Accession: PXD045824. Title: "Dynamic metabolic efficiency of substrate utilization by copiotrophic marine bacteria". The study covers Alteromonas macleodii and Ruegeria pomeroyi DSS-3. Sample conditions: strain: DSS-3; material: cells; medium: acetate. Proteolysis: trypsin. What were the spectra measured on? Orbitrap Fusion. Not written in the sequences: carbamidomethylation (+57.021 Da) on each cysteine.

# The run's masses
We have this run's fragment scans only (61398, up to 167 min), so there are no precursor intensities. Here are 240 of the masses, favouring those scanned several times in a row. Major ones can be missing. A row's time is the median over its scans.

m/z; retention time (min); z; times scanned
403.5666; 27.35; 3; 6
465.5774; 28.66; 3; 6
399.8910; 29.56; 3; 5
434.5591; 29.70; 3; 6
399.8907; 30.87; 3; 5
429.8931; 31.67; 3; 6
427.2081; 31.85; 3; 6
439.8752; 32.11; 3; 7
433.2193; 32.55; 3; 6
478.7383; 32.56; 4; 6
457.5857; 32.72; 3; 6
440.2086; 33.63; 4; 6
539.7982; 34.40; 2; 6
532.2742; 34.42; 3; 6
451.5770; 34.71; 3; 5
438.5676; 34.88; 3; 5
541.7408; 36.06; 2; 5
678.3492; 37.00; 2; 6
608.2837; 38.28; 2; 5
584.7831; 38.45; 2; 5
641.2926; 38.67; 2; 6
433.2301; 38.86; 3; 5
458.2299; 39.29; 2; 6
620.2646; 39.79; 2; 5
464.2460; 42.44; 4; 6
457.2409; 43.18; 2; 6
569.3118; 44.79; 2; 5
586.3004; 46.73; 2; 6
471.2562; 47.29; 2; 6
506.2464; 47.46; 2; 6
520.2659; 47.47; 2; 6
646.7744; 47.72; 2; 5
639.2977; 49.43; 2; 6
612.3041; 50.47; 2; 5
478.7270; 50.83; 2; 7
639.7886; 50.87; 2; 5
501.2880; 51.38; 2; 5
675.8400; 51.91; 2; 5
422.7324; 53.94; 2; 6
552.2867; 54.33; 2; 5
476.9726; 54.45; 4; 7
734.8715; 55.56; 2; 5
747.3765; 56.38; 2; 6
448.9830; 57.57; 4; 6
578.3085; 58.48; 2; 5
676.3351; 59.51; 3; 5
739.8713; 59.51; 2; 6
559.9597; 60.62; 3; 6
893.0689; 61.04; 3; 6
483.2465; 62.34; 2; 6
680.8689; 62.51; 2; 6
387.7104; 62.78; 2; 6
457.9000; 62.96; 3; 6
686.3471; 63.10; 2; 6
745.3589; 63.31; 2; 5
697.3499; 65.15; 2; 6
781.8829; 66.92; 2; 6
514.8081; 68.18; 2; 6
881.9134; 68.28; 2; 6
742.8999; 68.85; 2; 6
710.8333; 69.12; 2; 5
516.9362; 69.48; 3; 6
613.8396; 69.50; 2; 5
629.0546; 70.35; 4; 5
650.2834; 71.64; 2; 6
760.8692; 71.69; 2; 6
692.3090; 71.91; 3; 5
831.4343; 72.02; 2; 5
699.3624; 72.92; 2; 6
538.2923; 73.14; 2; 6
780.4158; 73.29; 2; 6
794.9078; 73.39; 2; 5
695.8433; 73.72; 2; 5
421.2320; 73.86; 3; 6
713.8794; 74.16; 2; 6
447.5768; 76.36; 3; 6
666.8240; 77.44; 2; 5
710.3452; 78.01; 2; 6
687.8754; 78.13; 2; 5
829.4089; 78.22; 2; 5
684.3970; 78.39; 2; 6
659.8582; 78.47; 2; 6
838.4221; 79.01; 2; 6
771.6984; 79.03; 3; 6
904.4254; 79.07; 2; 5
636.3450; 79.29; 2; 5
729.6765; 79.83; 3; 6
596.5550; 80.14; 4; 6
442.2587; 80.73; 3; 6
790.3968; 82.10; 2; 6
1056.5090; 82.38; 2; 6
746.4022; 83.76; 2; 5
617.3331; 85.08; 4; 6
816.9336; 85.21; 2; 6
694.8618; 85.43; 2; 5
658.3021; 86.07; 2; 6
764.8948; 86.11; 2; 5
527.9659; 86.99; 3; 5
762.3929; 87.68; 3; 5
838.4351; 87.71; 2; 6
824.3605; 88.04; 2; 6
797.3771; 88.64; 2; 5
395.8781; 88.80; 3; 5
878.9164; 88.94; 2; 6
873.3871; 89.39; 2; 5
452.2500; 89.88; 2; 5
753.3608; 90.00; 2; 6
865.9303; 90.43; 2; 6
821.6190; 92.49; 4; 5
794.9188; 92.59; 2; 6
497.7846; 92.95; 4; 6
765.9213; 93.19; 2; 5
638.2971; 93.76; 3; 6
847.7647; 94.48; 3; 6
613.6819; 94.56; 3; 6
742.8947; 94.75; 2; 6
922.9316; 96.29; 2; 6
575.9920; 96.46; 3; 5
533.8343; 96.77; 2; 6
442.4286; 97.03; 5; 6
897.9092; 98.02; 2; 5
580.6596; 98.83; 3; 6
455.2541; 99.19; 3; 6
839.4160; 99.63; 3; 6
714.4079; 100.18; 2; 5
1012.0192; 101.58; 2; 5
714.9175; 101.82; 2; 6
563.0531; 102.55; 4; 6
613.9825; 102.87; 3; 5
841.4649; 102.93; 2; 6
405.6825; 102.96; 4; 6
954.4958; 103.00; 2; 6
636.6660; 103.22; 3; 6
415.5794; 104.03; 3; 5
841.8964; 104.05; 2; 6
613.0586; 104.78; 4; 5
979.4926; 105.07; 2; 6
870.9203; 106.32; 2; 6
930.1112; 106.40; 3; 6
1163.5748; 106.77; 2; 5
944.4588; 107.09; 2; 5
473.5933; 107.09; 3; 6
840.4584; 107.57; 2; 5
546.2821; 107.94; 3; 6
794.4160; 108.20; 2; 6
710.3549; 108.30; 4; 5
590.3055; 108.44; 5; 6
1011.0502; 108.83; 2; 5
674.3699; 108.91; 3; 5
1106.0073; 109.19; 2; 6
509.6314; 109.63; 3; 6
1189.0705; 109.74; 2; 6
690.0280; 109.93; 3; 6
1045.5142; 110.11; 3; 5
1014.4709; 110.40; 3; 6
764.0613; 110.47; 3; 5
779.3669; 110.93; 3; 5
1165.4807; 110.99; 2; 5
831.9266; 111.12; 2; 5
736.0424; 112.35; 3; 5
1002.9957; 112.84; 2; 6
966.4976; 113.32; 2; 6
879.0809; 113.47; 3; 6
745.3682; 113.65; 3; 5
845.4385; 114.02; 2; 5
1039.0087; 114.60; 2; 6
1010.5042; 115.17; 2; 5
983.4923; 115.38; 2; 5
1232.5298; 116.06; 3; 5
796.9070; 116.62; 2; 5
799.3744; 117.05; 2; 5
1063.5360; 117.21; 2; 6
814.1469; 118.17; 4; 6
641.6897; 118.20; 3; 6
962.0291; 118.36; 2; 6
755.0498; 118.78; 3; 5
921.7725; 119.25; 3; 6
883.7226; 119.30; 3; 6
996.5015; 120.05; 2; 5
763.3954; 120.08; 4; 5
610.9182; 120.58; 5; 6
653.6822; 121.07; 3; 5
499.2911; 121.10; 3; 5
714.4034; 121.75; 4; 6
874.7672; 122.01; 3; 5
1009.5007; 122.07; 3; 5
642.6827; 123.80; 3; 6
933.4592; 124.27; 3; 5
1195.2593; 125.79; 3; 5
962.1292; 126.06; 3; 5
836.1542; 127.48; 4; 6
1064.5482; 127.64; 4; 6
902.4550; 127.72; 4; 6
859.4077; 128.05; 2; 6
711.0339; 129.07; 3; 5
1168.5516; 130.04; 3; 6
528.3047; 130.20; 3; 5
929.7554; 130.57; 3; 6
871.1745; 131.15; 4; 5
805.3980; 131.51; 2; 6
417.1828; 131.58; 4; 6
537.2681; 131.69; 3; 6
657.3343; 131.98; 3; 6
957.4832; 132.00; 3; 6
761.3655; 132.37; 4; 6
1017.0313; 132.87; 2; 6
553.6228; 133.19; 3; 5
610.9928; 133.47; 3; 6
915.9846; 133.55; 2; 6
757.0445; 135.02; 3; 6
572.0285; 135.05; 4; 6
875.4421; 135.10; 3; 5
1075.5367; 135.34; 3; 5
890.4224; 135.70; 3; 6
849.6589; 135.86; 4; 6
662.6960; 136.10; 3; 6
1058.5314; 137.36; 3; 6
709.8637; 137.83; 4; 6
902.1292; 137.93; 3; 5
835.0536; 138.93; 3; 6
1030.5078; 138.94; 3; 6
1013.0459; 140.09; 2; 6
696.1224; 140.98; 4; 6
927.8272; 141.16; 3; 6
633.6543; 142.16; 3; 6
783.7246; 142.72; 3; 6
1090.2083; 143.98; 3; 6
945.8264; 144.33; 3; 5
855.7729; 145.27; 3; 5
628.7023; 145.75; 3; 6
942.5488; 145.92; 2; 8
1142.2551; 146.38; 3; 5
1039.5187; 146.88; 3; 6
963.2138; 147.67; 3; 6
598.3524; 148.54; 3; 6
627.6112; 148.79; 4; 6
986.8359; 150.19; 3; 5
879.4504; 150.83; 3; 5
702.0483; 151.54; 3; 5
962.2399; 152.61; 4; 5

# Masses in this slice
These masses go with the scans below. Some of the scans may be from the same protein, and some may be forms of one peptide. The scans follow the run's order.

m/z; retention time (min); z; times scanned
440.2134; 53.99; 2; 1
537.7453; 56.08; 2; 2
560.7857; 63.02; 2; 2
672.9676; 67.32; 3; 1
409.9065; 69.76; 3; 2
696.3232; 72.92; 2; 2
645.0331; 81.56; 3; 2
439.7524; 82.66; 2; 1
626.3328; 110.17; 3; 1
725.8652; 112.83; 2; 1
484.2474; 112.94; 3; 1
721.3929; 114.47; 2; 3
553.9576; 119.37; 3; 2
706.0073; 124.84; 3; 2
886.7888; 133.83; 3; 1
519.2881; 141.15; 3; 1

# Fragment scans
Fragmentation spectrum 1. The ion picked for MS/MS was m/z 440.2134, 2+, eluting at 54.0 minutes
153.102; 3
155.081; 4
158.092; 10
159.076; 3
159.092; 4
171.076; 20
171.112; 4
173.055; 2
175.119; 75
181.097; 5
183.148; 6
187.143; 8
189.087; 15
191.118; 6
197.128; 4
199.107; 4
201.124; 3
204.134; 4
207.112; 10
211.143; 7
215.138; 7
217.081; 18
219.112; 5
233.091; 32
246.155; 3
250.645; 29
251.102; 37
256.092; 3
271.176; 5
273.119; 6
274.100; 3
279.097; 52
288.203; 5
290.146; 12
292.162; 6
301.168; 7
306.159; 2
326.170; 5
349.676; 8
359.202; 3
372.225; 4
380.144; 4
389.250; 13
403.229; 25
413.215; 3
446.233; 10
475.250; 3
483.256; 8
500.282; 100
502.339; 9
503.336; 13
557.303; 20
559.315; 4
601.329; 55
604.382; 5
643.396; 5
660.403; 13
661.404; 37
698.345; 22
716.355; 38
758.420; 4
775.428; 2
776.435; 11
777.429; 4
First choice: YDTPLDR 99%
Protein: AAA+ ATPase domain-containing protein (SPO1934, Q5LS36)
Peak assignments:
- 158.092: y1-17
- 171.112: internal TP-28
- 175.119: y1
- 181.097: internal TP-18
- 183.148: internal PL-28
- 189.087: internal DT-28
- 199.107: internal TP
- 211.143: internal PL
- 217.081: internal DT
- 250.645: y4^2
- 251.102: a2
- 273.119: y2-17
- 279.097: b2
- 290.146: y2
- 292.162: y5-18^2
- 301.168: y5^2
- 326.170: internal PLD
- 349.676: y6-18^2
- 380.144: b3
- 403.229: y3
- 483.256: y4-17
- 500.282: y4
- 601.329: y5
- 698.345: y6-18
- 716.355: y6

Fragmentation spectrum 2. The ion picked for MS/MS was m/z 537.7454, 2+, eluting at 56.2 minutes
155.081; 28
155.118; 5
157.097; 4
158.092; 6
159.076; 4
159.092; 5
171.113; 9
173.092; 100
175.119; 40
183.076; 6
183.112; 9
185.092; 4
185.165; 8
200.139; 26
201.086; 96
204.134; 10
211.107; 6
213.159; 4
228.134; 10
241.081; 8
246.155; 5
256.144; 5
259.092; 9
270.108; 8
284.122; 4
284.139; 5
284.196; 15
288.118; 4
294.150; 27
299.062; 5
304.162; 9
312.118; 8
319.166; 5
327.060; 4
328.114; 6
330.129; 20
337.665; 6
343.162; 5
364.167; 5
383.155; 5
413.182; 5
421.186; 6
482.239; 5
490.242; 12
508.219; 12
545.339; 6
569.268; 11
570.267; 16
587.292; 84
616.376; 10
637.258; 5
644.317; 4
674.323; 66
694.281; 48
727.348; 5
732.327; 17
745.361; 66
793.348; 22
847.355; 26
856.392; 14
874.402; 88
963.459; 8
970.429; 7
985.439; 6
First choice: AEEASPWER 99%
Protein: AAA+ ATPase domain-containing protein (SPO1934, Q5LS36)
Peak assignments:
- 157.097: internal SP-28
- 158.092: y1-17
- 159.076: internal AS
- 159.092: immonium W
- 173.092: a2
- 175.119: y1
- 183.076: b2-18
- 185.092: internal SP
- 201.086: b2
- 241.081: internal EE-18
- 256.144: internal PW-28
- 259.092: internal EE
- 270.108: internal EAS-18
- 284.139: internal PW
- 288.118: internal EAS
- 294.150: y4^2
- 304.162: y2
- 312.118: b3-18
- 330.129: b3
- 337.665: y5^2
- 383.155: b4-18
- 413.182: internal PWE
- 490.242: y3
- 570.267: y4-17
- 587.292: y4
- 674.323: y5
- 727.348: y6-18
- 745.361: y6
- 856.392: y7-18
- 874.402: y7
- 985.439: y8-18

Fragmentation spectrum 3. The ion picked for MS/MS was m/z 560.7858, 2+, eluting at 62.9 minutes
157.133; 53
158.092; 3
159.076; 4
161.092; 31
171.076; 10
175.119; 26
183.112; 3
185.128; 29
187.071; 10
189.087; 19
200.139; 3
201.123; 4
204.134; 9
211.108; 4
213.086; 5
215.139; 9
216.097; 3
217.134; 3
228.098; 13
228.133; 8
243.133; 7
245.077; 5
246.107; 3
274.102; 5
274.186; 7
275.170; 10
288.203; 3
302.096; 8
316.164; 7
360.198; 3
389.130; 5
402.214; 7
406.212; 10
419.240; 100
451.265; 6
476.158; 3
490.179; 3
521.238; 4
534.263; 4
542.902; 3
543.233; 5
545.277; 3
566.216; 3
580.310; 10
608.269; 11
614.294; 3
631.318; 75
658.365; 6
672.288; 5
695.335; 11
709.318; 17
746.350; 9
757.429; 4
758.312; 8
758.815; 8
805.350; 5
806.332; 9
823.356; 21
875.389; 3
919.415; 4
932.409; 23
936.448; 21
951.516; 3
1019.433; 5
First choice: AILNTSDMAGK 99%
Protein: AAA+ ATPase domain-containing protein (SPO1934, Q5LS36)
Peak assignments:
- 157.133: a2
- 185.128: b2
- 204.134: y2
- 275.170: y3
- 406.212: y4
- 521.238: y5
- 608.269: y6
- 709.318: y7
- 805.350: y8-18
- 806.332: y8-17
- 823.356: y8
- 919.415: y9-17
- 936.448: y9
Likely interfering peptide: TSGEDPDPFR [z=2] - y1 175.119, b2 189.087, b3 246.107, y3 419.240, b5 490.179, y4 534.263, y5 631.318, y6 746.350, y7 875.389, y8 932.409

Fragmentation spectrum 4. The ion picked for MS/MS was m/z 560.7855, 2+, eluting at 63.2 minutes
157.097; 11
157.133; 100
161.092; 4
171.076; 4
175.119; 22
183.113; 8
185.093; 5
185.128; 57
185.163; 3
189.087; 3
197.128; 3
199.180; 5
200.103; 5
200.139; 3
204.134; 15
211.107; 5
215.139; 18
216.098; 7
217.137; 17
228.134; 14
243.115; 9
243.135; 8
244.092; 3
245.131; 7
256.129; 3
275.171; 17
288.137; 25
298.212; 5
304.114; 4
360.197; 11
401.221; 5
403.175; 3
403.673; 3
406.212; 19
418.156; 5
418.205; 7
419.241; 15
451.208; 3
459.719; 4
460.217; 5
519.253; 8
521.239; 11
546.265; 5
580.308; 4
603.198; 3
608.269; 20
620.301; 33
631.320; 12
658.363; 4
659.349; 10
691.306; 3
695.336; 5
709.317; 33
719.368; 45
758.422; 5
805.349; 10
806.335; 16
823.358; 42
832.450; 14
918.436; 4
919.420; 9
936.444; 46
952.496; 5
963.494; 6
Same precursor as scan 3 and at about the same time. Shared peaks include that scan's y2, y3, y4, y5, y6, y7, y8 and y9.
First choice: AILNTSDMAGK 99%
Protein: AAA+ ATPase domain-containing protein (SPO1934, Q5LS36)
Peak assignments:
- 157.133: a2
- 161.092: internal TS-28
- 171.076: internal TS-18
- 185.128: b2
- 189.087: internal TS
- 200.139: internal LN-28
- 204.134: y2
- 216.098: internal NT
- 228.134: internal LN
- 275.171: y3
- 298.212: b3
- 304.114: internal TSD
- 403.175: y8-18^2
- 403.673: y8-17^2
- 406.212: y4
- 418.156: internal NTSD
- 459.719: y9-18^2
- 460.217: y9-17^2
- 521.239: y5
- 608.269: y6
- 691.306: y7-18
- 709.317: y7
- 805.349: y8-18
- 806.335: y8-17
- 823.358: y8
- 918.436: y9-18
- 919.420: y9-17
- 936.444: y9
Likely interfering peptide: GVMIVTTGADR [z=2] - b2 157.097, y1 175.119, b3 288.137, b4 401.221, y4 418.205, y5 519.253, y6 620.301, y7 719.368, y8 832.450, y9 963.494

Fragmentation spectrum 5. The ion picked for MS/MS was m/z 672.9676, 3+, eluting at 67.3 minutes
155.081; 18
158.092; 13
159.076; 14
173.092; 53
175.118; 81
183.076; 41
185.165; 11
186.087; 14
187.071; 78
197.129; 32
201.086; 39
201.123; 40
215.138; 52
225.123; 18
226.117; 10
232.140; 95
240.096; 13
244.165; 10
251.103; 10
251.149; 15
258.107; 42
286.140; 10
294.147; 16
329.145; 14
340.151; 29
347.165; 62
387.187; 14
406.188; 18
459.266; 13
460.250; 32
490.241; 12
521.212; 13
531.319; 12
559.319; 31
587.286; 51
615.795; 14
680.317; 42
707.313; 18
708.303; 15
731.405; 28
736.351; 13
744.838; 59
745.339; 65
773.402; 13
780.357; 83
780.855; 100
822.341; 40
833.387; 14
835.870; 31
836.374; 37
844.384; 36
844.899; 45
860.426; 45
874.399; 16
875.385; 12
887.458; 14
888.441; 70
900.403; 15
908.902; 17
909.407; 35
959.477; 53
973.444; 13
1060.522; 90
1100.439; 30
Against scan 2, the neutral mass is about 942.40 Da heavier. The peaks in common include that scan's y1, y3, y4, y4^2 and y7.
First choice: EAEQAEERAEEASPWER 99%
Protein: AAA+ ATPase domain-containing protein (SPO1934, Q5LS36)
Peak assignments:
- 158.092: y1-17
- 173.092: a2
- 175.118: y1
- 183.076: b2-18
- 201.086: b2
- 294.147: y4^2
- 329.145: internal AEQ
- 490.241: y3
- 587.286: y4
- 615.795: y10^2
- 680.317: y11^2
- 744.838: y12^2
- 745.339: y12^2 M+1
- 780.357: y13^2
- 780.855: y13^2 M+1
- 835.870: y14-17^2
- 836.374: y14-17^2 M+1
- 844.384: y14^2
- 874.399: y7
- 900.403: y15-17^2
- 908.902: y15^2
- 909.407: y15^2 M+1

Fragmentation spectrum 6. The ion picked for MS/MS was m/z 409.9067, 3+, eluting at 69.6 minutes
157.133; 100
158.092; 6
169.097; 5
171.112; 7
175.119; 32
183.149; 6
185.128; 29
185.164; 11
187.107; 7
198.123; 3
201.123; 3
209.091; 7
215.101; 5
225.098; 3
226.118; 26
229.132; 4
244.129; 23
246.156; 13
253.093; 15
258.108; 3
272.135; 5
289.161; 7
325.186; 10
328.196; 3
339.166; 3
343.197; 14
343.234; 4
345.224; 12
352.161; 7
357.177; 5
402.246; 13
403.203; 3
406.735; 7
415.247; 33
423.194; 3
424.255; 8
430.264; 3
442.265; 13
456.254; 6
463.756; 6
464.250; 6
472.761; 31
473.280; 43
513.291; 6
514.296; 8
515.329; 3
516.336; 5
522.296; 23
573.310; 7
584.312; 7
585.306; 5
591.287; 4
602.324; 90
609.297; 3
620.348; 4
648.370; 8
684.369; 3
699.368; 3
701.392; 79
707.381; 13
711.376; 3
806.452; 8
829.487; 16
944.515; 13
First choice: ALVDKVEQVAR 99%
Protein: AAA+ ATPase domain-containing protein (SPO1934, Q5LS36)
Peak assignments:
- 157.133: a2
- 158.092: y1-17
- 171.112: internal VA
- 175.119: y1
- 185.128: b2
- 187.107: internal VD-28
- 215.101: internal VD
- 229.132: y2-17
- 244.129: internal DK
- 246.156: y2
- 258.108: internal EQ
- 328.196: y3-17
- 339.166: internal VEQ-18
- 343.197: internal VDK
- 345.224: y3
- 357.177: internal VEQ
- 406.735: y7-17^2
- 415.247: y7^2
- 442.265: internal VDKV
- 456.254: y4-17
- 463.756: y8-18^2
- 464.250: y8-17^2
- 472.761: y8^2
- 473.280: y4
- 513.291: y9-18^2
- 522.296: y9^2
- 584.312: y5-18
- 602.324: y5
- 684.369: y6-17
- 701.392: y6
- 829.487: y7
- 944.515: y8

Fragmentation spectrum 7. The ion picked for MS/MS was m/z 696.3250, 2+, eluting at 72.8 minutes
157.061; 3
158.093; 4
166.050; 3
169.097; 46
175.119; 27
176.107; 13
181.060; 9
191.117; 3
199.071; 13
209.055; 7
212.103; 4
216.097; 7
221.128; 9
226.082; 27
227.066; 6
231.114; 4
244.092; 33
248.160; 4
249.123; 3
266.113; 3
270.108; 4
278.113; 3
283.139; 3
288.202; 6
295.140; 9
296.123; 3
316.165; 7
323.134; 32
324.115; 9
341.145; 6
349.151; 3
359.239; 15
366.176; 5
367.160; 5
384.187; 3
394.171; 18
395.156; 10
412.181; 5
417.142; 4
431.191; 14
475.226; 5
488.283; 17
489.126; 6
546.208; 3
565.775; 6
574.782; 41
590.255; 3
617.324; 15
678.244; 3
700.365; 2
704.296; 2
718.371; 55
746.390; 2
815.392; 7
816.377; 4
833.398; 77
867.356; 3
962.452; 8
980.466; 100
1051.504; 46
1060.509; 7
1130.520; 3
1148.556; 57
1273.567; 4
First choice: ENPAFDTEEAIR 99%
Protein: AAA+ ATPase domain-containing protein (SPO1934, Q5LS36)
Peak assignments:
- 158.093: y1-17
- 169.097: internal PA
- 175.119: y1
- 212.103: internal NP
- 216.097: a2
- 226.082: b2-18
- 227.066: b2-17
- 244.092: b2
- 283.139: internal NPA
- 288.202: y2
- 316.165: internal PAF
- 323.134: b3-18
- 324.115: b3-17
- 341.145: b3
- 359.239: y3
- 384.187: a4
- 394.171: b4-18
- 395.156: b4-17
- 412.181: b4
- 431.191: internal PAFD
- 488.283: y4
- 565.775: y10-18^2
- 574.782: y10^2
- 617.324: y5
- 700.365: y6-18
- 718.371: y6
- 815.392: y7-18
- 816.377: y7-17
- 833.398: y7
- 962.452: y8-18
- 980.466: y8
- 1051.504: y9
- 1148.556: y10

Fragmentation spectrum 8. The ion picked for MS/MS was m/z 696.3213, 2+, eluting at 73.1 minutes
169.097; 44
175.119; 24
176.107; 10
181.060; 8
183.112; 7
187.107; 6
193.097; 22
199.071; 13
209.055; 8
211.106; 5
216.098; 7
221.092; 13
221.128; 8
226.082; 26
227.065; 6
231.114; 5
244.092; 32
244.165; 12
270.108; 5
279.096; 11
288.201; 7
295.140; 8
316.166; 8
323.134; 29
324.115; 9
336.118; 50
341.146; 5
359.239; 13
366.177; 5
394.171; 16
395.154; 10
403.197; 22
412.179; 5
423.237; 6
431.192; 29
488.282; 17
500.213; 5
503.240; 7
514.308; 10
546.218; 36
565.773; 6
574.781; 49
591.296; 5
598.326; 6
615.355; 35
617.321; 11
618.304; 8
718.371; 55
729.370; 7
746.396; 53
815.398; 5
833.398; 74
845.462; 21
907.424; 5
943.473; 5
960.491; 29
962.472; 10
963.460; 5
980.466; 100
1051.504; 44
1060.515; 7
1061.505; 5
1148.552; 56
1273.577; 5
Same precursor as scan 7 and at about the same time. The peaks in common include that scan's y4, y5, y6, y7, y8, y9, y10 and y10^2.
First choice: ENPAFDTEEAIR 90%
Protein: AAA+ ATPase domain-containing protein (SPO1934, Q5LS36)
Peak assignments:
- 169.097: internal PA
- 175.119: y1
- 216.098: a2
- 226.082: b2-18
- 227.065: b2-17
- 244.092: b2
- 288.201: y2
- 316.166: internal PAF
- 323.134: b3-18
- 324.115: b3-17
- 341.146: b3
- 359.239: y3
- 394.171: b4-18
- 395.154: b4-17
- 412.179: b4
- 431.192: internal PAFD
- 488.282: y4
- 565.773: y10-18^2
- 574.781: y10^2
- 617.321: y5
- 718.371: y6
- 833.398: y7
- 980.466: y8
- 1051.504: y9
- 1148.552: y10

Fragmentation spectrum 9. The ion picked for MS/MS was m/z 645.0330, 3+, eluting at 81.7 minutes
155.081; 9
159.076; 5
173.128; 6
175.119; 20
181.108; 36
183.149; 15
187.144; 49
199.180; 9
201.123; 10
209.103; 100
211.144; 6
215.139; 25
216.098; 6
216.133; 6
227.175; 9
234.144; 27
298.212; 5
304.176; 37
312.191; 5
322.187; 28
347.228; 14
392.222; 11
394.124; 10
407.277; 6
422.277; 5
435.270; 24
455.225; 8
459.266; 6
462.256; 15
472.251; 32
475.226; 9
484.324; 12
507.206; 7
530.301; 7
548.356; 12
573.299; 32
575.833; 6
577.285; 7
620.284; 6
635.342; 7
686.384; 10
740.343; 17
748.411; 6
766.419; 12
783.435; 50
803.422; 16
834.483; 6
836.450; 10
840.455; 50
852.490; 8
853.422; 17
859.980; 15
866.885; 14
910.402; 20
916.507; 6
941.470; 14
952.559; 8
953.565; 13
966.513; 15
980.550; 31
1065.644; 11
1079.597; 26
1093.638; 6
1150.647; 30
First choice: TLIRPPSSQLGPITPAER 99%
Protein: AAA+ ATPase domain-containing protein (SPO1934, Q5LS36)
Peak assignments:
- 175.119: y1
- 187.144: a2
- 215.139: b2
- 312.191: internal PIT
- 392.222: y7^2
- 455.225: y4-17
- 472.251: y4
- 484.324: b4
- 573.299: y5
- 575.833: b11^2
- 686.384: y6
- 783.435: y7
- 834.483: b8-18
- 840.455: y8
- 852.490: b8
- 859.980: y16^2
- 952.559: a9
- 980.550: b9
- 1065.644: a10
- 1093.638: b10
- 1150.647: b11
Likely interfering peptide: HALIIYDDLSK [z=2] - b2 209.103, y2 234.144, b3 322.187, y3 347.228, b4 435.270, y4 462.256, b5 548.356, y5 577.285, y6 740.343, b8 941.470, y8 966.513, y9 1079.597

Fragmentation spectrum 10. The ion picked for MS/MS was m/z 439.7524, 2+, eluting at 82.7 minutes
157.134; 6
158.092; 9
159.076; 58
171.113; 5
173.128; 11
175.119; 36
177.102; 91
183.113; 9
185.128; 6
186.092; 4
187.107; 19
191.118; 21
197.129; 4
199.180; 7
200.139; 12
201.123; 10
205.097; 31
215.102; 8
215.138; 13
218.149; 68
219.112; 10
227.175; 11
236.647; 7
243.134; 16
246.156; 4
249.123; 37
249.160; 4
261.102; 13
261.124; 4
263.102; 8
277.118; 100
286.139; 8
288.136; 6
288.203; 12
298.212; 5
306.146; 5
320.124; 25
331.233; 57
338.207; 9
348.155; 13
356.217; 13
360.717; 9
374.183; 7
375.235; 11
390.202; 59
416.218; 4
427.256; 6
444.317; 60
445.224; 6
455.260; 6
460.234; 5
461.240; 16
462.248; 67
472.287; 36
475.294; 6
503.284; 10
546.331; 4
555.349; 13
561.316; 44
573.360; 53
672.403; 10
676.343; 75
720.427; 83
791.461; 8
First choice: SAFEILAK 99%
Protein: AAA+ ATPase domain-containing protein (SPO1934, Q5LS36)
Peak assignments:
- 159.076: b2
- 200.139: y2-18
- 201.123: y2-17
- 218.149: y2
- 288.136: b3-18
- 298.212: internal ILA
- 306.146: b3
- 331.233: y3
- 338.207: internal EIL-18
- 348.155: internal AFE
- 356.217: internal EIL
- 360.717: y6^2
- 390.202: internal FEI
- 427.256: internal EILA
- 444.317: y4
- 461.240: internal AFEI
- 503.284: internal FEIL
- 555.349: y5-18
- 573.360: y5
- 720.427: y6
- 791.461: y7

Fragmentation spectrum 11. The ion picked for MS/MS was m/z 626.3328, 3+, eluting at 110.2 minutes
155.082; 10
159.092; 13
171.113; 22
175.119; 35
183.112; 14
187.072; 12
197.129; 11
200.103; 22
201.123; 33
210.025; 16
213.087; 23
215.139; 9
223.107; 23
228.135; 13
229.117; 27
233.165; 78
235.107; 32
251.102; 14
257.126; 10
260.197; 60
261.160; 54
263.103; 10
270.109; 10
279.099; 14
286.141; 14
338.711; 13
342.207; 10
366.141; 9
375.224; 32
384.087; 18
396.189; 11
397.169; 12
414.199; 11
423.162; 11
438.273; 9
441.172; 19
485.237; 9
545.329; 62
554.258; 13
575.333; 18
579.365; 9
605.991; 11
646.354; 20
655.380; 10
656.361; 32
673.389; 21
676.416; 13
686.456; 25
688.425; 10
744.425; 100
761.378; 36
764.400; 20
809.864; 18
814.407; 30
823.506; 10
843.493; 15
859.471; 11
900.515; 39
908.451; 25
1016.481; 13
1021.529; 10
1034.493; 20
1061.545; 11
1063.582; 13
First choice: IFLGGGGPDYGVAQGLDLK 99%
Protein: AAA+ ATPase domain-containing protein (SPO1934, Q5LS36)
Peak assignments:
- 155.082: internal GP
- 171.113: internal LG
- 200.103: internal AQ
- 201.123: internal LD-28
- 213.087: internal PD
- 228.135: internal LGG
- 229.117: internal LD
- 233.165: a2
- 251.102: internal DY-28
- 257.126: internal AQG
- 260.197: y2
- 261.160: b2
- 270.109: internal GPD
- 279.099: internal DY
- 286.141: internal GLD
- 375.224: y3
- 414.199: internal QGLD
- 545.329: y5
- 655.380: y6-18
- 656.361: y6-17
- 673.389: y6
- 744.425: y7
- 814.407: b9
- 843.493: y8
- 900.515: y9
- 1016.481: b11-18
- 1034.493: b11
- 1063.582: y10

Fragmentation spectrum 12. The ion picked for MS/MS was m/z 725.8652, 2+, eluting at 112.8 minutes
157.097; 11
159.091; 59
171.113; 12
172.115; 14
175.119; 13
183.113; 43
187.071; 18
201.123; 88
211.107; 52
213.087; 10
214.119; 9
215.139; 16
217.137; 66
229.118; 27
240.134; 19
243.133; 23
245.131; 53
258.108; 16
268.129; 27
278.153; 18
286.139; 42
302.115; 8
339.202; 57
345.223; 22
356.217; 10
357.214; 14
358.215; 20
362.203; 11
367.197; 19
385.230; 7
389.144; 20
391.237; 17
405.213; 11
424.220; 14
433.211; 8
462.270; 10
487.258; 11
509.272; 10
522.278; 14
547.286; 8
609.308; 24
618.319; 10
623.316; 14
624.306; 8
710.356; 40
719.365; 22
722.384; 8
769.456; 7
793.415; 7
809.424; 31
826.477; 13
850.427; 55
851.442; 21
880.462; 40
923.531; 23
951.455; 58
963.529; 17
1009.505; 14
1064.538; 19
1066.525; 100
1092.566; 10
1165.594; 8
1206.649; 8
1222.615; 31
First choice: EVGVGEAVTSMLMK 99%
Protein: AAA+ ATPase domain-containing protein (SPO1934, Q5LS36)
Peak assignments:
- 157.097: internal VG
- 171.113: internal AV
- 187.071: internal GE
- 201.123: a2
- 211.107: b2-18
- 214.119: internal GVG
- 229.118: b2
- 258.108: internal GEA
- 268.129: b3-18
- 278.153: y2
- 286.139: b3
- 367.197: b4-18
- 391.237: y3
- 405.213: y7^2
- 424.220: b5-18
- 433.211: internal TSML
- 522.278: y4
- 609.308: y5
- 710.356: y6
- 809.424: y7
- 880.462: y8
- 1009.505: y9
- 1066.525: y10
- 1165.594: y11
- 1222.615: y12
Likely interfering peptide: MLLEIGAVNFNTK [z=2] - b2 245.131, b3 358.215, y3 362.203, b4 487.258, y4 509.272, y5 623.316, y6 722.384, y7 793.415, y9 963.529, y10 1092.566

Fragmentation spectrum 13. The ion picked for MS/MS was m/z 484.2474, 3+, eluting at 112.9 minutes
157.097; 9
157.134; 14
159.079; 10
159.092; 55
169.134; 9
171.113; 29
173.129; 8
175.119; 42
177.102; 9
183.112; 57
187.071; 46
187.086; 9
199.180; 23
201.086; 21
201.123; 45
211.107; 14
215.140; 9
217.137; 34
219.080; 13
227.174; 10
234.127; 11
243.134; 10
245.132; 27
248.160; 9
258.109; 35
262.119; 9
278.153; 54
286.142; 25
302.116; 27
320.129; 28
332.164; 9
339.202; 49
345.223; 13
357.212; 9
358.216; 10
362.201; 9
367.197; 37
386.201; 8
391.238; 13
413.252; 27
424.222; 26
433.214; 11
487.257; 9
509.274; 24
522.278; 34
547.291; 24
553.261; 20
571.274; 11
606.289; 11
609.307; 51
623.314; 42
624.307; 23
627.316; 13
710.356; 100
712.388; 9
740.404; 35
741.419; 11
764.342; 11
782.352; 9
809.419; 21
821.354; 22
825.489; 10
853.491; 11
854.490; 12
Same neutral mass as scan 12, at another charge and at about the same time. Recurring here: scan 12's b3, y2, y3, y4, y5, y6 and y7.
First choice: EVGVGEAVTSMLMK 99%
Protein: AAA+ ATPase domain-containing protein (SPO1934, Q5LS36)
Peak assignments:
- 201.123: a2
- 211.107: b2-18
- 258.109: internal GEA
- 278.153: y2
- 286.142: b3
- 302.116: internal TSM-18
- 320.129: internal TSM
- 332.164: internal SML
- 367.197: b4-18
- 391.238: y3
- 424.222: b5-18
- 433.214: internal TSML
- 522.278: y4
- 553.261: b6-18
- 571.274: b6
- 609.307: y5
- 624.307: b7-18
- 710.356: y6
- 809.419: y7
Likely interfering peptide: MLLEIGAVNFNTK [z=3] - b2 245.132, y2 248.160, b3 358.216, y3 362.201, b4 487.257, y4 509.274, y5 623.314

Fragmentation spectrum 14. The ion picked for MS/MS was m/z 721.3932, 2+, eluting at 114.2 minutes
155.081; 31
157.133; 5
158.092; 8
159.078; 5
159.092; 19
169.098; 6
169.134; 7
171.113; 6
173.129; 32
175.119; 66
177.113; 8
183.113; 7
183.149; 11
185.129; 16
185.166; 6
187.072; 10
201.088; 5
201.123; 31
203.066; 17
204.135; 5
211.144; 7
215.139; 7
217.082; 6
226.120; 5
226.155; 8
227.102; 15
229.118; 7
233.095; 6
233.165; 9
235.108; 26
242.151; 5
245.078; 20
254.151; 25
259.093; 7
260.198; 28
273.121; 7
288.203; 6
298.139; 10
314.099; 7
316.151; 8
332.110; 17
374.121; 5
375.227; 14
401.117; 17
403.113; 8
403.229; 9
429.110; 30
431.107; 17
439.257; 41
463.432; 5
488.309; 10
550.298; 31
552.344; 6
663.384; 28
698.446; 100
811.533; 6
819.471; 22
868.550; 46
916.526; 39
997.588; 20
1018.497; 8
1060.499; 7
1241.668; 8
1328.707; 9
First choice: LSDEEGLPLLDLK 99%
Protein: AAA+ ATPase domain-containing protein (SPO1934, Q5LS36)
Peak assignments:
- 173.129: a2
- 183.113: b2-18
- 201.123: b2
- 260.198: y2
- 298.139: b3-18
- 314.099: internal SDE-18
- 316.151: b3
- 332.110: internal SDE
- 374.121: internal DEE
- 375.227: y3
- 439.257: internal PLLD
- 488.309: y4
- 552.344: internal PLLDL
- 698.446: y6
- 811.533: y7
- 868.550: y8
- 997.588: y9
- 1241.668: y11
- 1328.707: y12

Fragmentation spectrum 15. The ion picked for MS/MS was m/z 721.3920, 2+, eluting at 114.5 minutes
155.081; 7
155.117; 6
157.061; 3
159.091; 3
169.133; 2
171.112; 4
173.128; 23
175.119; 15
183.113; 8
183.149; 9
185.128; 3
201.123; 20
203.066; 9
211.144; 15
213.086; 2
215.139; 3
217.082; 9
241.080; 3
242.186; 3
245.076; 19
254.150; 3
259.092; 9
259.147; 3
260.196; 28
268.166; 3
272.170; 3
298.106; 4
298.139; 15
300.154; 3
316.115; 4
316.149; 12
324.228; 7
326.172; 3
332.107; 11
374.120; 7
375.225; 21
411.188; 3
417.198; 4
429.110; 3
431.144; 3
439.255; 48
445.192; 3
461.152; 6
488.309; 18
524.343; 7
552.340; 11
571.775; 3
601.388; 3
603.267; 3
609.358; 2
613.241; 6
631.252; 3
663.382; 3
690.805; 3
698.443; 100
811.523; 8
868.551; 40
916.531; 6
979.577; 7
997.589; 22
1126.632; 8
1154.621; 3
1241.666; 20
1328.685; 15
Same precursor as scan 14 and at about the same time. Shared peaks include that scan's y3, y4, y6, y7, y8, y9, y11 and y12.
First choice: LSDEEGLPLLDLK 99%
Protein: AAA+ ATPase domain-containing protein (SPO1934, Q5LS36)
Peak assignments:
- 171.112: internal GL
- 173.128: a2
- 183.113: b2-18
- 183.149: internal LP-28
- 201.123: b2
- 203.066: internal SD
- 211.144: internal LP
- 217.082: internal DE-28
- 241.080: internal EE-18
- 242.186: y2-18
- 245.076: internal DE
- 259.092: internal EE
- 260.196: y2
- 268.166: internal GLP
- 298.139: b3-18
- 300.154: internal EGL
- 316.115: internal EEG
- 316.149: b3
- 324.228: internal LPL
- 332.107: internal SDE
- 374.120: internal DEE
- 375.225: y3
- 417.198: a4
- 439.255: internal PLLD
- 445.192: b4
- 461.152: internal SDEE
- 488.309: y4
- 552.340: internal PLLDL
- 601.388: y5
- 613.241: b6-18
- 631.252: b6
- 698.443: y6
- 811.523: y7
- 868.551: y8
- 979.577: y9-18
- 997.589: y9
- 1126.632: y10
- 1241.666: y11
- 1328.685: y12

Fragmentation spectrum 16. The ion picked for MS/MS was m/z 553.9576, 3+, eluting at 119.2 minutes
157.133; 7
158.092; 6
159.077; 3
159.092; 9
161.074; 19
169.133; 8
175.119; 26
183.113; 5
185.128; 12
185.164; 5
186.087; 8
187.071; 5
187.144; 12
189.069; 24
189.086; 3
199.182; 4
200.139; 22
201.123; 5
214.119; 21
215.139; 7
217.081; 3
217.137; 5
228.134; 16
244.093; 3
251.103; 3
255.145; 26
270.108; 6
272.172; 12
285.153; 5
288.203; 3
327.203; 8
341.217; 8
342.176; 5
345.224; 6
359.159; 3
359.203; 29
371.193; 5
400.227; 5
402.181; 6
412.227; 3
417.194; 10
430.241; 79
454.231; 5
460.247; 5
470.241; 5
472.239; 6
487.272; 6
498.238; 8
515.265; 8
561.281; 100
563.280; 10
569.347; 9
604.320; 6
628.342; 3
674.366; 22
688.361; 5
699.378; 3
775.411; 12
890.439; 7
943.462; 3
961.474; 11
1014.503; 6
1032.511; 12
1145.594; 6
First choice: GMVNILAADTLMASPR 99%
Protein: AAA+ ATPase domain-containing protein (SPO1934, Q5LS36)
Peak assignments:
- 157.133: internal LA-28
- 158.092: y1-17
- 159.077: internal AS
- 161.074: a2
- 175.119: y1
- 185.128: internal LA
- 187.071: internal AD
- 187.144: internal TL-28
- 189.069: b2
- 189.086: internal DT-28
- 200.139: internal NI-28
- 214.119: internal VN
- 215.139: internal TL
- 217.081: internal DT
- 228.134: internal NI
- 255.145: y2-17
- 272.172: y2
- 327.203: internal VNI
- 341.217: internal NIL
- 342.176: y3-17
- 359.159: internal AADT
- 359.203: y3
- 371.193: internal LAAD
- 402.181: b4
- 412.227: y4-18
- 430.241: y4
- 472.239: y9-18^2
- 487.272: a5
- 498.238: b5-17
- 515.265: b5
- 561.281: y5
- 628.342: b6
- 674.366: y6
- 699.378: b7
- 775.411: y7
- 890.439: y8
- 943.462: y9-18
- 961.474: y9
- 1014.503: y10-18
- 1032.511: y10
- 1145.594: y11

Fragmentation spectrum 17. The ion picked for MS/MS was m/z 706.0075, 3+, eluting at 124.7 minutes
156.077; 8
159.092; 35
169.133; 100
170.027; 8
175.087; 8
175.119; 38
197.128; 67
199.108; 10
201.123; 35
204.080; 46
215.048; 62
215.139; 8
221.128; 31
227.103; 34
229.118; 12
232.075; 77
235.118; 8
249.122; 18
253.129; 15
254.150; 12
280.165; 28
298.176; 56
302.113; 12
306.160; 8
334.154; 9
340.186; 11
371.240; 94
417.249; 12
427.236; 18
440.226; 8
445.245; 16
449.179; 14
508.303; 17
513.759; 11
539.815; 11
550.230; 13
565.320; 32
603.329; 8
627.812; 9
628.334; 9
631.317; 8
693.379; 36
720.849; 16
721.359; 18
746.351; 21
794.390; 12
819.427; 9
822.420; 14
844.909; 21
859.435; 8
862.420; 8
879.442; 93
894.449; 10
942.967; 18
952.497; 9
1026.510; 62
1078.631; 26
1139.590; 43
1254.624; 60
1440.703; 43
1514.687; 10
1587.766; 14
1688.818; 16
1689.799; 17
First choice: ACPVTFWDLFGEQGHPVR 99%
Protein: AAA+ ATPase domain-containing protein (SPO1934, Q5LS36)
Peak assignments:
- 159.092: immonium W
- 169.133: internal PV-28
- 175.119: y1
- 197.128: internal PV
- 201.123: internal VT
- 204.080: a2
- 221.128: internal TF-28
- 229.118: internal DL
- 232.075: b2
- 235.118: internal HP
- 249.122: internal TF
- 280.165: internal PVT-18
- 298.176: internal PVT
- 302.113: internal WD
- 306.160: internal FW-28
- 334.154: internal FW
- 371.240: y3
- 440.226: y8^2
- 445.245: internal PVTF
- 449.179: internal FWD
- 508.303: y4
- 513.759: y9^2
- 550.230: internal TFWD
- 565.320: y5
- 627.812: y11^2
- 693.379: y6
- 720.849: y12^2
- 746.351: internal PVTFWD
- 794.390: y13^2
- 822.420: y7
- 844.909: y14^2
- 862.420: y8-17
- 879.442: y8
- 894.449: y15^2
- 942.967: y16^2
- 1026.510: y9
- 1139.590: y10
- 1254.624: y11
- 1440.703: y12
- 1587.766: y13
- 1688.818: y14

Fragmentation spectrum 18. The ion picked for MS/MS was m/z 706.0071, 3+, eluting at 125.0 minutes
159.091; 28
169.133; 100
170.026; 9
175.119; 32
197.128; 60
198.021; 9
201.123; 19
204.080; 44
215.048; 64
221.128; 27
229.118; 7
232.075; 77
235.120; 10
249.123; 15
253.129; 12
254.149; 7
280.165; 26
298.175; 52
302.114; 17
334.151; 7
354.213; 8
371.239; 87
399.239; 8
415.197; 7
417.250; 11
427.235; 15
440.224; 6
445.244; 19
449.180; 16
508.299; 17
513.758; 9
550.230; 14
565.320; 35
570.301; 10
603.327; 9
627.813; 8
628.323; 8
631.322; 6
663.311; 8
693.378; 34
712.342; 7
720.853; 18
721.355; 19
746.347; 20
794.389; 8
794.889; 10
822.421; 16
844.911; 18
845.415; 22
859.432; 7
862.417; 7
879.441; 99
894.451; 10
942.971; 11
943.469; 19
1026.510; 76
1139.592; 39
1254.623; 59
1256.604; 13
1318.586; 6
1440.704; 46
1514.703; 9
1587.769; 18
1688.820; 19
The same precursor as scan 17 and at about the same time. The peaks in common include scan 17's y12, y12^2, y13, y13^2, y14, y14^2, y15^2 and y16^2.
First choice: ACPVTFWDLFGEQGHPVR 99%
Protein: AAA+ ATPase domain-containing protein (SPO1934, Q5LS36)
Peak assignments:
- 159.091: immonium W
- 169.133: internal PV-28
- 175.119: y1
- 197.128: internal PV
- 201.123: internal VT
- 204.080: a2
- 221.128: internal TF-28
- 229.118: internal DL
- 232.075: b2
- 235.120: internal HP
- 249.123: internal TF
- 280.165: internal PVT-18
- 298.175: internal PVT
- 302.114: internal WD
- 354.213: y3-17
- 371.239: y3
- 415.197: internal WDL
- 440.224: y8^2
- 445.244: internal PVTF
- 449.180: internal FWD
- 508.299: y4
- 513.758: y9^2
- 550.230: internal TFWD
- 565.320: y5
- 570.301: y10^2
- 627.813: y11^2
- 631.322: internal PVTFW
- 693.378: y6
- 712.342: y12-17^2
- 720.853: y12^2
- 721.355: y12^2 M+1
- 746.347: internal PVTFWD
- 794.389: y13^2
- 794.889: y13^2 M+1
- 822.421: y7
- 844.911: y14^2
- 845.415: y14^2 M+1
- 862.417: y8-17
- 879.441: y8
- 894.451: y15^2
- 942.971: y16^2
- 943.469: y16^2 M+1
- 1026.510: y9
- 1139.592: y10
- 1254.623: y11
- 1440.704: y12
- 1587.769: y13
- 1688.820: y14

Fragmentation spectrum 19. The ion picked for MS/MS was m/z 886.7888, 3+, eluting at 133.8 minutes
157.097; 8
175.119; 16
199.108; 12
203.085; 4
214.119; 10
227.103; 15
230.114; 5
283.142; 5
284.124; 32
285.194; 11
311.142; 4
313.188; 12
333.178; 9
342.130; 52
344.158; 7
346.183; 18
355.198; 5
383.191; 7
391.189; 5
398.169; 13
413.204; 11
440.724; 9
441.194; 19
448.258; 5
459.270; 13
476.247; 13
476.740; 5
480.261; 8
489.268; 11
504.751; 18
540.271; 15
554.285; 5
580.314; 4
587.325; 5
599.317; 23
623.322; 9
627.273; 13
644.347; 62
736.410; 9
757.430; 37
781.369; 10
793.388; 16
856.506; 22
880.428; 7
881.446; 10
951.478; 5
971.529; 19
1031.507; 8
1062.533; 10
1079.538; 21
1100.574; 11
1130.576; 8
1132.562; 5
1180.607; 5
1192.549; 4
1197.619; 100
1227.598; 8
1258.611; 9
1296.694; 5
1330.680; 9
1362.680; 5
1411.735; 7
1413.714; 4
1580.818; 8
First choice: GVGVYFITQNPADVPEDVLGQLGNR 99%
Protein: AAA+ ATPase domain-containing protein (SPO1934, Q5LS36)
Peak assignments:
- 157.097: b2
- 175.119: y1
- 199.108: internal PE-28
- 214.119: b3
- 227.103: internal PE
- 230.114: internal TQ
- 283.142: internal NPA
- 284.124: internal PAD
- 285.194: a4
- 311.142: internal YF
- 313.188: b4
- 342.130: internal PED
- 344.158: internal TQN
- 346.183: y3
- 383.191: internal PADV
- 398.169: internal NPAD
- 448.258: a5
- 459.270: y4
- 476.247: b5
- 554.285: internal PEDVL
- 587.325: y5
- 599.317: y11^2
- 623.322: b6
- 644.347: y6
- 736.410: b7
- 757.430: y7
- 856.506: y8
- 971.529: y9
- 1062.533: b10-17
- 1079.538: b10
- 1100.574: y10
- 1180.607: y11-17
- 1197.619: y11
- 1296.694: y12
- 1362.680: b13
- 1411.735: y13

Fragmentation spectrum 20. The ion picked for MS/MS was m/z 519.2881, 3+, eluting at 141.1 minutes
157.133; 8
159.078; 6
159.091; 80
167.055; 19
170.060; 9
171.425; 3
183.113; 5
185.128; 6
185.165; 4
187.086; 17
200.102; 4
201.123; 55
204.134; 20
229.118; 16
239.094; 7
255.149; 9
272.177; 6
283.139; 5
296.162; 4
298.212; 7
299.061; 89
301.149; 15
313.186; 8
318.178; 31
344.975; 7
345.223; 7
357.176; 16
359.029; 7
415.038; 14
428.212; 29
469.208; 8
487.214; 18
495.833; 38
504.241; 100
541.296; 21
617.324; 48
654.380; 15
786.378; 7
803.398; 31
First choice: DLQALLVWIGENGK 99%
Protein: AAA+ ATPase domain-containing protein (SPO1934, Q5LS36)
Peak assignments:
- 157.133: internal AL-28
- 159.091: immonium W
- 185.128: internal AL
- 200.102: internal QA
- 201.123: a2
- 204.134: y2
- 229.118: b2
- 298.212: internal ALL
- 301.149: y3-17
- 313.186: internal LQA
- 318.178: y3
- 357.176: b3
- 428.212: b4
- 487.214: y5-17
- 504.241: y5
- 541.296: b5
- 617.324: y6
- 654.380: b6
- 786.378: y7-17
- 803.398: y7

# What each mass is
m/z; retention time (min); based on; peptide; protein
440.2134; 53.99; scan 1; YDTPLDR; AAA+ ATPase domain-containing protein (Q5LS36)
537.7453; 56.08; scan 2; AEEASPWER; AAA+ ATPase domain-containing protein (Q5LS36)
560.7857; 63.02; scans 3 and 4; AILNTSDMAGK; AAA+ ATPase domain-containing protein (Q5LS36)
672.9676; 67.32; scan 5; EAEQAEERAEEASPWER; AAA+ ATPase domain-containing protein (Q5LS36)
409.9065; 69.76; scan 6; ALVDKVEQVAR; AAA+ ATPase domain-containing protein (Q5LS36)
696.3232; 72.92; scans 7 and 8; ENPAFDTEEAIR; AAA+ ATPase domain-containing protein (Q5LS36)
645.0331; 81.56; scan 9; TLIRPPSSQLGPITPAER; AAA+ ATPase domain-containing protein (Q5LS36)
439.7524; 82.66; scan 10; SAFEILAK; AAA+ ATPase domain-containing protein (Q5LS36)
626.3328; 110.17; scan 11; IFLGGGGPDYGVAQGLDLK; AAA+ ATPase domain-containing protein (Q5LS36)
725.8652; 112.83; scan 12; EVGVGEAVTSMLMK; AAA+ ATPase domain-containing protein (Q5LS36)
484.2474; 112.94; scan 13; EVGVGEAVTSMLMK; AAA+ ATPase domain-containing protein (Q5LS36)
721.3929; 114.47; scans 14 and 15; LSDEEGLPLLDLK; AAA+ ATPase domain-containing protein (Q5LS36)
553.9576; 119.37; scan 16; GMVNILAADTLMASPR; AAA+ ATPase domain-containing protein (Q5LS36)
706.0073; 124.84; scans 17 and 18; ACPVTFWDLFGEQGHPVR; AAA+ ATPase domain-containing protein (Q5LS36)
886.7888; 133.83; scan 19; GVGVYFITQNPADVPEDVLGQLGNR; AAA+ ATPase domain-containing protein (Q5LS36)
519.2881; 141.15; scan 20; DLQALLVWIGENGK; AAA+ ATPase domain-containing protein (Q5LS36)

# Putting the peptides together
- Scans 1, 2, 3, 4, 5, 6, 7, 8, 9, 10, 11, 12, 13, 14, 15, 16, 17, 18, 19 and 20: 15 peptides of AAA+ ATPase domain-containing protein (SPO1934, Q5LS36). These scans cover residues 5-23, 99-116, 147-173, 225-240, 285-295, 301-325, 350-375, 385-402, 404-421, 423-430 and 438-454 of its 517 residues.